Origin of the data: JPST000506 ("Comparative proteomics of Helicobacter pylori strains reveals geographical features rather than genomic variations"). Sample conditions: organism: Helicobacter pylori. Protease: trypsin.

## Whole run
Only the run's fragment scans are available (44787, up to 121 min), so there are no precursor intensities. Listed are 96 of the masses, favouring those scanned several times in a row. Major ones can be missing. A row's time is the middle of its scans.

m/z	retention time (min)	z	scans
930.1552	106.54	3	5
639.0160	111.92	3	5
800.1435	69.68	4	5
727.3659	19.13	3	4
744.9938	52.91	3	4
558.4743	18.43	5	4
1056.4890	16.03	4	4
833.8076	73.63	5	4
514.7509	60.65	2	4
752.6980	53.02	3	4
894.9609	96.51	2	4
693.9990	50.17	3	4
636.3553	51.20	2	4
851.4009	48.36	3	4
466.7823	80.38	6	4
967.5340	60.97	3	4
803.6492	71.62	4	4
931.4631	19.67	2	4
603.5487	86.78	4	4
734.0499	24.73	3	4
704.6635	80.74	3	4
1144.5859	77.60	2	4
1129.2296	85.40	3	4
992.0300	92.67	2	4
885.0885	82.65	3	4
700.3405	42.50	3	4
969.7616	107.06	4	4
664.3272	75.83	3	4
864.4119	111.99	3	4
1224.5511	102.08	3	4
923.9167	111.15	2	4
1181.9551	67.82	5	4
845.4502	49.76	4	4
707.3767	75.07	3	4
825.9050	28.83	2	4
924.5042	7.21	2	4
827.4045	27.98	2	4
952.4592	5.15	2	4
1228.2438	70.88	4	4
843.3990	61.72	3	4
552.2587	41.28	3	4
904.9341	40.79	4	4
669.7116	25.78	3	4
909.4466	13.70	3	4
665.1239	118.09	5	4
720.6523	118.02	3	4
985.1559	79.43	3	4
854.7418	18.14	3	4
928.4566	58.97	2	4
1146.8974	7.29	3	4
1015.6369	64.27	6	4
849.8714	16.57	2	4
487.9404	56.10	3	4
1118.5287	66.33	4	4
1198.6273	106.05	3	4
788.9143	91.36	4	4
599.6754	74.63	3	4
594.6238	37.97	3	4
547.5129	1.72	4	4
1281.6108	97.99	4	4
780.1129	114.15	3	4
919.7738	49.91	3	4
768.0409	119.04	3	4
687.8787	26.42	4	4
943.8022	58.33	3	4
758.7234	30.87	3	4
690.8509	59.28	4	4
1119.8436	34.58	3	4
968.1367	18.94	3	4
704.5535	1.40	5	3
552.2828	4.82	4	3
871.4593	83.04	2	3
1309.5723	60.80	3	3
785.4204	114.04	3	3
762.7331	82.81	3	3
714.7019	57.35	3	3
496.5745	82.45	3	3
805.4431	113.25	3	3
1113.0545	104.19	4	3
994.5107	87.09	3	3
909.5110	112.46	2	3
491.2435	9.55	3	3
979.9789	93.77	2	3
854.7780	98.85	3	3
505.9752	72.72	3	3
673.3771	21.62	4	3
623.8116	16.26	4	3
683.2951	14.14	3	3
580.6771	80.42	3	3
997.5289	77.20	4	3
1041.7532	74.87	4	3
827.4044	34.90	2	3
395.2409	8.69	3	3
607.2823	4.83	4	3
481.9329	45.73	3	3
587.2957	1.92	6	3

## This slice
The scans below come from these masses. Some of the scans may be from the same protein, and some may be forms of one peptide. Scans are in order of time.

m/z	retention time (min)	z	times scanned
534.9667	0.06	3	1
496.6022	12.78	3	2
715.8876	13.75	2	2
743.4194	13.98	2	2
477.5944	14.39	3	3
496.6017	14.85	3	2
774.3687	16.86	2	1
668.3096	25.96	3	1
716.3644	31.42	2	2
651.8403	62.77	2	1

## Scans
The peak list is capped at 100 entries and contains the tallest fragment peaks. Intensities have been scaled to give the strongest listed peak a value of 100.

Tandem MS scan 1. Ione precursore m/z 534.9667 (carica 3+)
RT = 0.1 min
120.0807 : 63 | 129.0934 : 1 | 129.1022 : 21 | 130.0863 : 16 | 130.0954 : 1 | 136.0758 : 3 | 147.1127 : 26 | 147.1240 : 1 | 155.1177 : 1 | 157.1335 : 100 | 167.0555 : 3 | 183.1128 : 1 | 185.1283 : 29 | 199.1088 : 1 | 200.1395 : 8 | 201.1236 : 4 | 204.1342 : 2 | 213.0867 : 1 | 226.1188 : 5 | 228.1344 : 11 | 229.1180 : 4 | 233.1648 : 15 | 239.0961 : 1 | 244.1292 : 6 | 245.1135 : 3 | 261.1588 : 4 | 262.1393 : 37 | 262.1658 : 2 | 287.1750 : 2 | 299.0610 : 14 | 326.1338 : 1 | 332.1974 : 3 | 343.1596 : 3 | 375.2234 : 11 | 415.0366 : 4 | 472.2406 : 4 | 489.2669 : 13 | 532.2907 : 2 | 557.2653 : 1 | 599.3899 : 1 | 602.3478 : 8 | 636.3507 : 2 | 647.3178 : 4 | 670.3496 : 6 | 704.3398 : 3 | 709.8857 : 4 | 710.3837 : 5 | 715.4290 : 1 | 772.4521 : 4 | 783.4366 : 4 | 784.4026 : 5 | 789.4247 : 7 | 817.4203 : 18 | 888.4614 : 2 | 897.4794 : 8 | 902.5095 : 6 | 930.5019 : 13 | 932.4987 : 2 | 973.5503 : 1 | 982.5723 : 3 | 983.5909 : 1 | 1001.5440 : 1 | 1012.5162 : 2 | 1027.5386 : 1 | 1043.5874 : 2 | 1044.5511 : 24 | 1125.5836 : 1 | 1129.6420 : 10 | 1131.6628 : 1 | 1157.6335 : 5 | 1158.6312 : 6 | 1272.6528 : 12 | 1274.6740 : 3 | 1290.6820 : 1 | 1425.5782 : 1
Peaks accounted for: y1 +K = 147.1127, y2 +D = 262.1393, y3 +I = 375.2234, y4 +N = 489.2669, y5 +I = 602.3478, y6 +I = 715.4290, y7 +G = 772.4521, y9 +RD = 1043.5874, y11²⁺ +LD = 636.3507, y12²⁺ +F = 709.8857, b2 +AL = 185.1283, b3 +F = 332.1974, b8 = 888.4614, b9 +I = 1001.5440, y1-H2O = 129.1022, y1-NH3 = 130.0863, y2-H2O = 244.1292, y2-NH3 = 245.1135, y4-NH3 = 472.2406, a2 = 157.1335, a9 = 973.5503, int IN-CO = 200.1395, int LD-CO = 201.1236, int IN = 228.1344, int LD = 229.1180, int LF-CO = 233.1648, int LF = 261.1588, int NID = 343.1596, int FLDR = 532.2907, immonium F = 120.0807, y12²⁺ 13C = 710.3837
Top hit: ALFLDRDGIINIDK - 99%

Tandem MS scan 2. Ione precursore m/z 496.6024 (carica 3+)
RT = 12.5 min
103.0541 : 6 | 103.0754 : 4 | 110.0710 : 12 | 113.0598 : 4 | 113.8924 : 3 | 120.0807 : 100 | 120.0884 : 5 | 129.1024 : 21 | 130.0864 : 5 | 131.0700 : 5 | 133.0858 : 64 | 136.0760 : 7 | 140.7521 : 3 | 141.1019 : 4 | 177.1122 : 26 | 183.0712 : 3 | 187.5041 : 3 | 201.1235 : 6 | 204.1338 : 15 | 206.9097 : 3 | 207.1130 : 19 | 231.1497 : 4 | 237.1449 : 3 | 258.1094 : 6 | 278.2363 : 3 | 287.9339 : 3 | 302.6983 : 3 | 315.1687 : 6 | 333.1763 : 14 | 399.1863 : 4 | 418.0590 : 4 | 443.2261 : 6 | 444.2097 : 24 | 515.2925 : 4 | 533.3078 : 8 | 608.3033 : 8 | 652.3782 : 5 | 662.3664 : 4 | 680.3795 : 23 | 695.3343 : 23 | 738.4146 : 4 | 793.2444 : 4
Peaks accounted for: y2 +E[Carbamidomethyl]K = 333.1763, y4 +FQ = 608.3033, y5 +S = 695.3343, b5 = 533.3078, b6 +F = 680.3795, y1-H2O = 129.1024, y1-NH3 = 130.0864, y2-H2O = 315.1687, y3-H2O = 443.2261, y3-NH3 = 444.2097, b5-H2O = 515.2925, b6-H2O = 662.3664, a6 = 652.3782, int IS = 201.1235, immonium F = 120.0807
Top hit: KFGISFLSFQE[Carbamidomethyl]K - 25%; KFGISFLSFQEK[Carbamidomethyl] - 15%
Localization is not certain.

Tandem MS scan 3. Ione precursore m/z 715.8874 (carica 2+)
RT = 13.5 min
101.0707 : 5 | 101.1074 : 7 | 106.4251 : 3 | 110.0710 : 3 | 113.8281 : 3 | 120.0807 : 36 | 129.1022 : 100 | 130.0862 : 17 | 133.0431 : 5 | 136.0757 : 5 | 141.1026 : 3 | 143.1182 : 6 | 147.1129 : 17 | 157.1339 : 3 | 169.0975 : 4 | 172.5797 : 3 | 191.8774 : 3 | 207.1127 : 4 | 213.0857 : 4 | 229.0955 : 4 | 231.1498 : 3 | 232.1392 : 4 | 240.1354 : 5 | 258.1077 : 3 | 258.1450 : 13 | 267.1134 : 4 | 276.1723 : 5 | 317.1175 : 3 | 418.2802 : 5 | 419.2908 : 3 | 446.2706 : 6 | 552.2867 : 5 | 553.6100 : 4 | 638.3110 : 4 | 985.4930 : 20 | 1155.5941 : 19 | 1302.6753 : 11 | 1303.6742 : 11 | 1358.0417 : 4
Peaks accounted for: y1 +K = 147.1129, y5 = 638.3110, y8 +SFL = 985.4930, y10 +GI = 1155.5941, y11 +F = 1302.6753, b2 +KF = 276.1723, b4 +GI = 446.2706, y1-H2O = 129.1022, y1-NH3 = 130.0862, y2-H2O = 258.1450, a1 = 101.1074, a4 = 418.2802, int QE = 258.1077, immonium Q = 101.0707, immonium F = 120.0807, y11 13C = 1303.6742
Top hit: KFGISFLSFQEK - 90%

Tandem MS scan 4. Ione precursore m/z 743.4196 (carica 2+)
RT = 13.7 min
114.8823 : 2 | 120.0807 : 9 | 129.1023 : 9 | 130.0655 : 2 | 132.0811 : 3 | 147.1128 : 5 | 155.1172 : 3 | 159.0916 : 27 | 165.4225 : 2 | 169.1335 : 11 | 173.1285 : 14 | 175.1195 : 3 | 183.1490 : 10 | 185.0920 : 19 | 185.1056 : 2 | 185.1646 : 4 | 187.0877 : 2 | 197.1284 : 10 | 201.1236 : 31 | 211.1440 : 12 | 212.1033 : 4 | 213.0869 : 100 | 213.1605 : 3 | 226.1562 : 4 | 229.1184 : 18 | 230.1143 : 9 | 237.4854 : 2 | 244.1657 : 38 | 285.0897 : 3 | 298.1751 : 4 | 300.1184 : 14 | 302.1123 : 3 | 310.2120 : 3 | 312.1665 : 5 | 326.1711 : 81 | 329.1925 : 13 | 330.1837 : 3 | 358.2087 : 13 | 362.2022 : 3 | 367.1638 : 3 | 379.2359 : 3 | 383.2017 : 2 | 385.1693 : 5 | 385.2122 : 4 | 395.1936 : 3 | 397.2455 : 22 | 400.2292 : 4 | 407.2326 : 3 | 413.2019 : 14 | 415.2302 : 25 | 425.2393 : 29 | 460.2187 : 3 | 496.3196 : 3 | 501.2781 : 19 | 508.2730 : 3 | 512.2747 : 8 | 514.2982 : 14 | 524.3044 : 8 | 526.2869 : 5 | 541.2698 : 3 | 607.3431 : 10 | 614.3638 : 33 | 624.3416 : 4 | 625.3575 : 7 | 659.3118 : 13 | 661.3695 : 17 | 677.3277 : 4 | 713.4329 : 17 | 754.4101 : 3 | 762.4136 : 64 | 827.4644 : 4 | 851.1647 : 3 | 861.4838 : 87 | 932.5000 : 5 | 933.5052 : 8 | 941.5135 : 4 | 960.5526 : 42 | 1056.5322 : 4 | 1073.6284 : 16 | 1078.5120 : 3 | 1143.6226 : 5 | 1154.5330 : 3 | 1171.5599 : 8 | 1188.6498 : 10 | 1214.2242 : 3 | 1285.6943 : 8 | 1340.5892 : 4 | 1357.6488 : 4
Peaks accounted for: y1 +K = 147.1128, y2 +P = 244.1657, y3 +N = 358.2087, y4 +G = 415.2302, y5 +V = 514.2982, y6 +F = 661.3695, y7 +T = 762.4136, y8 +V = 861.4838, y9 +V = 960.5526, y10 +L = 1073.6284, b2 +LS = 201.1236, b3 +P = 298.1751, b4 +D = 413.2019, b5 +L = 526.2869, b6 +V = 625.3575, y1-H2O = 129.1023, y2-H2O = 226.1562, b4-H2O = 395.1936, b5-H2O = 508.2730, b6-H2O = 607.3431, a2 = 173.1285, int SP = 185.0920, int LV-CO = 185.1646, int NP = 212.1033, int PD = 213.0869, int LV = 213.1605, int DL = 229.1184, int SPD = 300.1184, int PDL = 326.1711, int PDLV = 425.2393, int PDLVV = 524.3044, immonium F = 120.0807
Top hit: LSPDLVVTFVGNPK - 99%
Probable co-eluting peptide: QTTAFGAPVWDDNNVITAGPR/3 at m/z 744.03, with y1 = 175.1195, b2 = 230.1143, y3 = 329.1925, y4 = 400.2292, y5 = 501.2781, y6 = 614.3638, b7 = 677.3277, y7 = 713.4329, y9 = 941.5135, y12 = 1357.6488

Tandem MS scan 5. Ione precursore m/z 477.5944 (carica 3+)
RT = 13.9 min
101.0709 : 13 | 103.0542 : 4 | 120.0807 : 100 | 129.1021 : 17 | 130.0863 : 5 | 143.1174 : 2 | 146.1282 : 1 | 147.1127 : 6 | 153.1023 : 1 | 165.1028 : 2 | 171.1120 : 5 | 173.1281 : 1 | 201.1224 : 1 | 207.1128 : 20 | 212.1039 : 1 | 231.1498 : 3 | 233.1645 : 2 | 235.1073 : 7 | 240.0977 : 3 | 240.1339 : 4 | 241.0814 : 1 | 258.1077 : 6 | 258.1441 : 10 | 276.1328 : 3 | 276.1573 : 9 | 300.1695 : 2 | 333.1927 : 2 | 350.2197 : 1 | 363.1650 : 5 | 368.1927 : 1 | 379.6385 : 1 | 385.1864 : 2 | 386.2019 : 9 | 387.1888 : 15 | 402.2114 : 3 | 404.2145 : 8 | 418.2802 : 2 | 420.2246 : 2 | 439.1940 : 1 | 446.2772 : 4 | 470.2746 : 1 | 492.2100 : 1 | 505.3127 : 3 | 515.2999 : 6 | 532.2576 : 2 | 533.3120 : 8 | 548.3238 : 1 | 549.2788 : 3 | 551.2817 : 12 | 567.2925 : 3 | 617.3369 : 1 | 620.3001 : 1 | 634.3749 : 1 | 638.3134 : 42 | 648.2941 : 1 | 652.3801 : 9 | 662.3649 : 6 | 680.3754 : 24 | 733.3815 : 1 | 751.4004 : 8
Same neutral mass as scan 3, in a different charge state and at about the same time. Shared peaks include scan 3's b4, y1 and y5.
Peaks accounted for: y1 +K = 147.1127, y2 +E = 276.1573, y3 +Q = 404.2145, y4 +F = 551.2817, y5 +S = 638.3134, y6 +L = 751.4004, b3 +KFG = 333.1927, b4 +I = 446.2772, b5 +S = 533.3120, b6 +F = 680.3754, y1-H2O = 129.1021, y1-NH3 = 130.0863, y2-H2O = 258.1441, y3-H2O = 386.2019, y3-NH3 = 387.1888, y5-H2O = 620.3001, y6-H2O = 733.3815, b5-H2O = 515.2999, b6-H2O = 662.3649, a4 = 418.2802, a5 = 505.3127, a6 = 652.3801, int GI-CO = 143.1174, int GI = 171.1120, int IS-CO = 173.1281, int IS = 201.1224, int SF-CO = 207.1128, int SF = 235.1073, int QE-H2O = 240.0977, int QE = 258.1077, int FQ = 276.1328, int SFQ = 363.1650, int SFQE = 492.2100, immonium Q = 101.0709, immonium F = 120.0807
Top hit: KFGISFLSFQEK - 99%

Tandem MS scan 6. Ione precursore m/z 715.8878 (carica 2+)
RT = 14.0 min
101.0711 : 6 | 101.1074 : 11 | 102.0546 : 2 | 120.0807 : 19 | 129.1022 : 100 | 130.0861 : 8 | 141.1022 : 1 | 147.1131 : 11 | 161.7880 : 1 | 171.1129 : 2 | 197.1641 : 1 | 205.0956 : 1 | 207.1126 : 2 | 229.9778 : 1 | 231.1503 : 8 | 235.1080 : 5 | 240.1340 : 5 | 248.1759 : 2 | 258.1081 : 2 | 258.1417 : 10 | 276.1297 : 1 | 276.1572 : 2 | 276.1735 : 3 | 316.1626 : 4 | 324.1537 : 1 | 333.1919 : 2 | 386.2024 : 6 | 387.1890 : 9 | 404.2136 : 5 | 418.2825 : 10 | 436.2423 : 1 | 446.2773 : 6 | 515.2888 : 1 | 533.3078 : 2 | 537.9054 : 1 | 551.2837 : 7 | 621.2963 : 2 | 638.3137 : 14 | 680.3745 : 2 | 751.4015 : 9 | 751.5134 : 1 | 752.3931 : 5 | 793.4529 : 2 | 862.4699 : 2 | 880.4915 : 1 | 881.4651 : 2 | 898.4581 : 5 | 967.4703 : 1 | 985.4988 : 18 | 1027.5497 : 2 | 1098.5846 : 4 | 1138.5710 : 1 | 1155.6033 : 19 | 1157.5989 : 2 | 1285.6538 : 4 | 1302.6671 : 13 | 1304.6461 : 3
Same neutral mass as scan 5, in a different charge state and at about the same time. Recurring here: that scan's b5, b6, y1, y2, y3, y4, y5 and y6.
Peaks accounted for: y1 +K = 147.1131, y2 +E = 276.1572, y3 +Q = 404.2136, y4 +F = 551.2837, y5 +S = 638.3137, y6 +L = 751.4015, y7 +F = 898.4581, y8 +S = 985.4988, y9 +I = 1098.5846, y11 +FG = 1302.6671, b2 +KF = 276.1735, b3 +G = 333.1919, b4 +I = 446.2773, b5 +S = 533.3078, b6 +F = 680.3745, b7 +L = 793.4529, b8 +S = 880.4915, b9 +F = 1027.5497, b10 +Q = 1155.6033, y1-H2O = 129.1022, y1-NH3 = 130.0861, y2-H2O = 258.1417, y3-H2O = 386.2024, y3-NH3 = 387.1890, y5-NH3 = 621.2963, y8-H2O = 967.4703, y11-NH3 = 1285.6538, b3-NH3 = 316.1626, b5-H2O = 515.2888, b8-H2O = 862.4699, b10-NH3 = 1138.5710, a1 = 101.1074, a2 = 248.1759, a4 = 418.2825, int GI = 171.1129, int FG = 205.0956, int SF-CO = 207.1126, int SF = 235.1080, int QE = 258.1081, immonium Q = 101.0711, immonium E = 102.0546, immonium F = 120.0807
Top hit: KFGISFLSFQEK - 99%

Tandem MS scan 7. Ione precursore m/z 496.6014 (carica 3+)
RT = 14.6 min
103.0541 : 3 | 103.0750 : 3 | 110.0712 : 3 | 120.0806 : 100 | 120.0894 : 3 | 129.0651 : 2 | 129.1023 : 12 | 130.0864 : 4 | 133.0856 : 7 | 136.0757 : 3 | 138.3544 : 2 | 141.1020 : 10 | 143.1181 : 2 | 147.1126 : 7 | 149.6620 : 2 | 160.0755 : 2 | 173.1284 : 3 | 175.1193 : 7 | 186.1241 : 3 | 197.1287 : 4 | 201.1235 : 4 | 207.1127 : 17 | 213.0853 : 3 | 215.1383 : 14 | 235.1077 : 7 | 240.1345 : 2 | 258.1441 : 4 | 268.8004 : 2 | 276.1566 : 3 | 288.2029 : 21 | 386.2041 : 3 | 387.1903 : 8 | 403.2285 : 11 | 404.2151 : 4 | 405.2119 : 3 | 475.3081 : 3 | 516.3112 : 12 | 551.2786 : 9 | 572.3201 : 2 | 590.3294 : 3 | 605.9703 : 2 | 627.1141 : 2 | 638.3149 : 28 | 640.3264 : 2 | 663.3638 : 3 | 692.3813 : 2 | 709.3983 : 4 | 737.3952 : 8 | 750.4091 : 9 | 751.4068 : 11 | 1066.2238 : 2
Against scan 5, this peptide measures about 57.02 Da heavier. The peaks in common include that scan's y1, y2, y3, y4, y5 and y6. Moved by the same mass: that scan's b5 to 590.3294, b6 to 737.3952.
Peaks accounted for: y1 +K = 147.1126, y2 +E = 276.1566, y3 +Q = 404.2151, y4 +F = 551.2786, y5 +S = 638.3149, y6 +L = 751.4068, b1 +[Carbamidomethyl]-K = 186.1241, b5 = 590.3294, b6 +F = 737.3952, y1-H2O = 129.1023, y1-NH3 = 130.0864, y2-H2O = 258.1441, y3-H2O = 386.2041, y3-NH3 = 387.1903, b5-H2O = 572.3201, int IS-CO = 173.1284, int IS = 201.1235, int SF-CO = 207.1127, int SF = 235.1077, int FGIS = 405.2119, immonium F = 120.0806
Top hit: [Carbamidomethyl]-KFGISFLSFQEK - 70%; K[Carbamidomethyl]FGISFLSFQEK - 15%
Localization is not certain.

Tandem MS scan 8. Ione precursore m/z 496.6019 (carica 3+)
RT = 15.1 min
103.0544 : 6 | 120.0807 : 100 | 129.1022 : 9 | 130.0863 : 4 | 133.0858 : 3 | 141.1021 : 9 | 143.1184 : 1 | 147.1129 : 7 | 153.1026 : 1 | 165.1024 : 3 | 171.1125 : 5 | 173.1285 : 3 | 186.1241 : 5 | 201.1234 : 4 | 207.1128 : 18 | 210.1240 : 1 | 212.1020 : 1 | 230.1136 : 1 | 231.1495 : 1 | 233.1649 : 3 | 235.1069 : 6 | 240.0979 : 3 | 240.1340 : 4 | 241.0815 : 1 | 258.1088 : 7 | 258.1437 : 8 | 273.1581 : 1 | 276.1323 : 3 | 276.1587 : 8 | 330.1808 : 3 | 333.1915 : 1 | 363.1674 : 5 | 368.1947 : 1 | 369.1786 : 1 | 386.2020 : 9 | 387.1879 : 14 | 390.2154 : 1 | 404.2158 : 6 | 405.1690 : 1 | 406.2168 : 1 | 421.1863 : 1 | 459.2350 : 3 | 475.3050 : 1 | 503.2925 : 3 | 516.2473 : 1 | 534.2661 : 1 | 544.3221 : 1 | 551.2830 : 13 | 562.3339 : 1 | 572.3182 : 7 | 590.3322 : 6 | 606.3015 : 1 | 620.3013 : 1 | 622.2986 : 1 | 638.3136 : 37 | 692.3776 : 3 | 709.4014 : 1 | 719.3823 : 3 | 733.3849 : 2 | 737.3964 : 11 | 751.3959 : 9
Relative to scan 5, the neutral mass is about 57.02 Da heavier. Shared peaks include that scan's y1, y2, y3, y4, y5 and y6. Moved by the same mass: scan 5's b3 to 390.2154, b4 to 503.2925, b5 to 590.3322, b6 to 737.3964.
Peaks accounted for: y1 +K = 147.1129, y2 +E = 276.1587, y3 +Q = 404.2158, y4 +F = 551.2830, y5 +S = 638.3136, y6 +L = 751.3959, b1 +[Carbamidomethyl]-K = 186.1241, b2 +F = 333.1915, b3 +G = 390.2154, b4 +I = 503.2925, b5 +S = 590.3322, b6 +F = 737.3964, y1-H2O = 129.1022, y1-NH3 = 130.0863, y2-H2O = 258.1437, y3-H2O = 386.2020, y3-NH3 = 387.1879, y4-NH3 = 534.2661, y5-H2O = 620.3013, y6-H2O = 733.3849, b5-H2O = 572.3182, b6-H2O = 719.3823, a4 = 475.3050, a5 = 562.3339, a6 = 709.4014, int GI-CO = 143.1184, int GI = 171.1125, int IS-CO = 173.1285, int IS = 201.1234, int SF-CO = 207.1128, int QE-CO = 230.1136, int SF = 235.1069, int QE-H2O = 240.0979, int QE = 258.1088, int FQ = 276.1323, int SFQ = 363.1674, immonium F = 120.0807
Top hit: [Carbamidomethyl]-KFGISFLSFQEK - 75%; K[Carbamidomethyl]FGISFLSFQEK - 15%
Localization is not certain.

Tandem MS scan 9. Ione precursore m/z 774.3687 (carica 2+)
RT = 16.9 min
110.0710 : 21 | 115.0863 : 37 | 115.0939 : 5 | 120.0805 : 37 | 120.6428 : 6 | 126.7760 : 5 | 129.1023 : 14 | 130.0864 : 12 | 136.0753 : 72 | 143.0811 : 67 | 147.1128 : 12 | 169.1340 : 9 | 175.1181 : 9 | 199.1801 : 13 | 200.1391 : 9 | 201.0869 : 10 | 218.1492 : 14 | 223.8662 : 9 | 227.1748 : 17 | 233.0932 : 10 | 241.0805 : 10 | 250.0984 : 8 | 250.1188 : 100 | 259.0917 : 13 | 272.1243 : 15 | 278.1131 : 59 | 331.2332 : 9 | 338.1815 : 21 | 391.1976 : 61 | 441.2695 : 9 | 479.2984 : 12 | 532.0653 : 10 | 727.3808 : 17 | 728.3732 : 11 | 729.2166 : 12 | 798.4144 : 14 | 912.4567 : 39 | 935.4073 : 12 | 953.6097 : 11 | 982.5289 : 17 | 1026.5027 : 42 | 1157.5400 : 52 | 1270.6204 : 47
Peaks accounted for: y1 +R = 175.1181, y2 +Y = 338.1815, y5 +FLE = 727.3808, y6 +A = 798.4144, y7 +N = 912.4567, y8 +N = 1026.5027, y9 +M = 1157.5400, y10 +L = 1270.6204, b2 +NY = 278.1131, b3 +L = 391.1976, a2 = 250.1188, immonium F = 120.0805, immonium Y = 136.0753
Top hit: NYLMNNAFLEYR - 99%

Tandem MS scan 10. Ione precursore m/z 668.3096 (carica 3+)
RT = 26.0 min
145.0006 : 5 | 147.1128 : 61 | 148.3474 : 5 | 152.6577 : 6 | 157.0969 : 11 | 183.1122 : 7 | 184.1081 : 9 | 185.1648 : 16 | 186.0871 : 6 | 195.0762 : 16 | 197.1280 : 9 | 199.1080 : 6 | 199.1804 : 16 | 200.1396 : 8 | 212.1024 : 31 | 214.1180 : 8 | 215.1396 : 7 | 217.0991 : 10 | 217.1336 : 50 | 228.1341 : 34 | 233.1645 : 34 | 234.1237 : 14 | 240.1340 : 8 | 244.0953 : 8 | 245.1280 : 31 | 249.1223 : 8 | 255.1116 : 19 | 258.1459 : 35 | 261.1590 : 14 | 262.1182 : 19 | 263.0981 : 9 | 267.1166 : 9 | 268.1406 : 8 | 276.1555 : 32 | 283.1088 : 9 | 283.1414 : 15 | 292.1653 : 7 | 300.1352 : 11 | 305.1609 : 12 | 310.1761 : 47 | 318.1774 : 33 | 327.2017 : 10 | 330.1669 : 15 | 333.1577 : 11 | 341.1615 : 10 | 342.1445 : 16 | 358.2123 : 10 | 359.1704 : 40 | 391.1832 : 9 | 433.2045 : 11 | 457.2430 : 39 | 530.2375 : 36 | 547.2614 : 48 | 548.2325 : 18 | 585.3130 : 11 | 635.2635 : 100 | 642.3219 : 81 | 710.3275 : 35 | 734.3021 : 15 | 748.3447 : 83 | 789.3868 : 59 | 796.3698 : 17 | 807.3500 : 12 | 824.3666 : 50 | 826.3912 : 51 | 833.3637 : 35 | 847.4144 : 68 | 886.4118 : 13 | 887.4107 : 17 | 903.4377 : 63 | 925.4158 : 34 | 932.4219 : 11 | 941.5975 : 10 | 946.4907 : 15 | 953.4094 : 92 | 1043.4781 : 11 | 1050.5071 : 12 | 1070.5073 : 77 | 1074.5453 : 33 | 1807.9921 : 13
Peaks accounted for: y1 +K = 147.1128, y2 +Y = 310.1761, y3 +F = 457.2430, y5 +GA = 585.3130, y6 +G = 642.3219, y7 +F = 789.3868, y8 +N = 903.4377, y9 +F = 1050.5071, b4 = 547.2614, b5 +Y = 710.3275, b6 +N = 824.3666, b7 +E = 953.4094, y2-H2O = 292.1653, y8-NH3 = 886.4118, b2-NH3 = 268.1406, b4-NH3 = 530.2375, b6-NH3 = 807.3500, a6 = 796.3698, a7 = 925.4158, int GGA = 186.0871, int FGG = 262.1182, int FGGA = 333.1577
Top hit: QRFDYNEFNFGGAFYK - 99%

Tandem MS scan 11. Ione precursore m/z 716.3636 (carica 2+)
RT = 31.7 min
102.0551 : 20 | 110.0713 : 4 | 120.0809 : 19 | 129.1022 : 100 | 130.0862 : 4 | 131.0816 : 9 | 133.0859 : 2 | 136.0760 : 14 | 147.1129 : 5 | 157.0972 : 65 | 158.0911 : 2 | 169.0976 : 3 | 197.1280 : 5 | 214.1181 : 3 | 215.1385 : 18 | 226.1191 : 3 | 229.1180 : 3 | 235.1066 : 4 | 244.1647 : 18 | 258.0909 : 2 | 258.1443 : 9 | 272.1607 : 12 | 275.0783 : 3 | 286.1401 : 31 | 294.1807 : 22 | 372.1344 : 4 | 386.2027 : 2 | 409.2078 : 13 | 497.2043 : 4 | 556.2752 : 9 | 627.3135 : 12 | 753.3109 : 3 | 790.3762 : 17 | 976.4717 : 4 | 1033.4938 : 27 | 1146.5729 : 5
Peaks accounted for: y1 +K = 147.1129, y2 +F = 294.1807, y3 +D = 409.2078, y4 +F = 556.2752, y5 +A = 627.3135, y6 +Y = 790.3762, y8 +SV = 976.4717, y9 +G = 1033.4938, y10 +I = 1146.5729, b2 +GV = 157.0972, b3 +E = 286.1401, y1-NH3 = 130.0862, a2 = 129.1022, a3 = 258.1443, int VE = 229.1180, int YA = 235.1066, int YAFD = 497.2043, immonium E = 102.0551, immonium F = 120.0809, immonium Y = 136.0760
Top hit: GVEIGSVYAFDFK - 99%

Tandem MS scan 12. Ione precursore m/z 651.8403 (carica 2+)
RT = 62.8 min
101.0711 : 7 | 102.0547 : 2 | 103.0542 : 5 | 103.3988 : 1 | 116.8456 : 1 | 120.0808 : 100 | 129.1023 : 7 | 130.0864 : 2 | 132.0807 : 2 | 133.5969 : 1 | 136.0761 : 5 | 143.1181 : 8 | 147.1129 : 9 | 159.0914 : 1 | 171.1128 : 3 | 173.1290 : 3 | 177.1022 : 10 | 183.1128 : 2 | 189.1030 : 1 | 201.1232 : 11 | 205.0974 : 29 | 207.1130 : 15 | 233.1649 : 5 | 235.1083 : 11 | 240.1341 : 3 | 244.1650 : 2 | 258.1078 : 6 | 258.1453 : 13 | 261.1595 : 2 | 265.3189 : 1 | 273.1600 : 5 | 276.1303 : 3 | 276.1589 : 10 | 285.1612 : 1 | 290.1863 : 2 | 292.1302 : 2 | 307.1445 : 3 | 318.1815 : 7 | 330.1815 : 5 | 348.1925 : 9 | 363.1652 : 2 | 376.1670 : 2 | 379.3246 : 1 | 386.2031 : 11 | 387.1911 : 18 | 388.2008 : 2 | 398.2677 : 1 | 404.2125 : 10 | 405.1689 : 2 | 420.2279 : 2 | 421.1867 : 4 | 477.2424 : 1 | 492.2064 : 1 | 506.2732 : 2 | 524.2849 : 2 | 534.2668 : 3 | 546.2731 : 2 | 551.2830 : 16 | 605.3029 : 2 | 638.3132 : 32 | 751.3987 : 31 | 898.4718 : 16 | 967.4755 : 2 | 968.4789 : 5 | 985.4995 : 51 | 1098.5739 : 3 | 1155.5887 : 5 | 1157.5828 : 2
Against scan 3, this peptide measures about 128.09 Da lighter. Recurring here: that scan's y1, y5 and y8. Shifted by that mass: scan 3's b4 to 318.1815 (b3 here).
Peaks accounted for: y1 +K = 147.1129, y2 +E = 276.1589, y3 +Q = 404.2125, y4 +F = 551.2830, y5 +S = 638.3132, y6 +L = 751.3987, y7 +F = 898.4718, y8 +S = 985.4995, y9 +I = 1098.5739, b2 +FG = 205.0974, b3 +I = 318.1815, y1-H2O = 129.1023, y1-NH3 = 130.0864, y2-H2O = 258.1453, y3-H2O = 386.2031, y3-NH3 = 387.1911, y8-NH3 = 968.4789, b5-H2O = 534.2668, a2 = 177.1022, a3 = 290.1863, int GI-CO = 143.1181, int GI = 171.1128, int IS-CO = 173.1290, int IS-H2O = 183.1128, int IS = 201.1232, int SF-CO = 207.1130, int FL-CO = 233.1649, int SF = 235.1083, int QE = 258.1078, int FL = 261.1595, int ISF-H2O = 330.1815, int ISF = 348.1925, int SFQ = 363.1652, int SFQE = 492.2064, immonium Q = 101.0711, immonium E = 102.0547, immonium F = 120.0808
Top hit: FGISFLSFQEK - 99%

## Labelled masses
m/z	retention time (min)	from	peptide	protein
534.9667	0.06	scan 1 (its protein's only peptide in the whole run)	ALFLDRDGIINIDK	gmhB (rests on one peptide)
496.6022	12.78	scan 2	KFGISFLSFQE[Carbamidomethyl]K (only a guess)	ABC transporter substrate-binding protein (A0AAE7TS00), if the peptide is right
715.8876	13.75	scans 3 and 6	KFGISFLSFQEK	ABC transporter substrate-binding protein (A0AAE7TS00)
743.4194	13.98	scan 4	LSPDLVVTFVGNPK	ABC transporter substrate-binding protein (A0AAE7TS00)
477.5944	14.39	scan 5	KFGISFLSFQEK	ABC transporter substrate-binding protein (A0AAE7TS00)
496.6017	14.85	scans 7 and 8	[Carbamidomethyl]-KFGISFLSFQEK (site uncertain)	ABC transporter substrate-binding protein (A0AAE7TS00)
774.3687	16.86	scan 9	NYLMNNAFLEYR	Outer membrane beta-barrel protein HofB (A0AB36S2G5)
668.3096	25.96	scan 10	QRFDYNEFNFGGAFYK	Outer membrane beta-barrel protein HofB (A0AB36S2G5)
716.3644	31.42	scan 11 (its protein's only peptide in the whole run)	GVEIGSVYAFDFK	hydD (rests on one peptide)
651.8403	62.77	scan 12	FGISFLSFQEK	ABC transporter substrate-binding protein (A0AAE7TS00)

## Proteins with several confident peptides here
- Scans 3, 4, 5, 6, 7, 8 and 12: 3 peptides of ABC transporter substrate-binding protein (HG562_07875, A0AAE7TS00). These scans cover residues 113-126 and 133-144 of its 333 residues. Scan 2 may belong here too.
- Scans 9 and 10: 2 peptides of Outer membrane beta-barrel protein HofB (BB468_01165, A0AB36S2G5). These scans cover residues 161-172 and 333-348 of its 479 residues.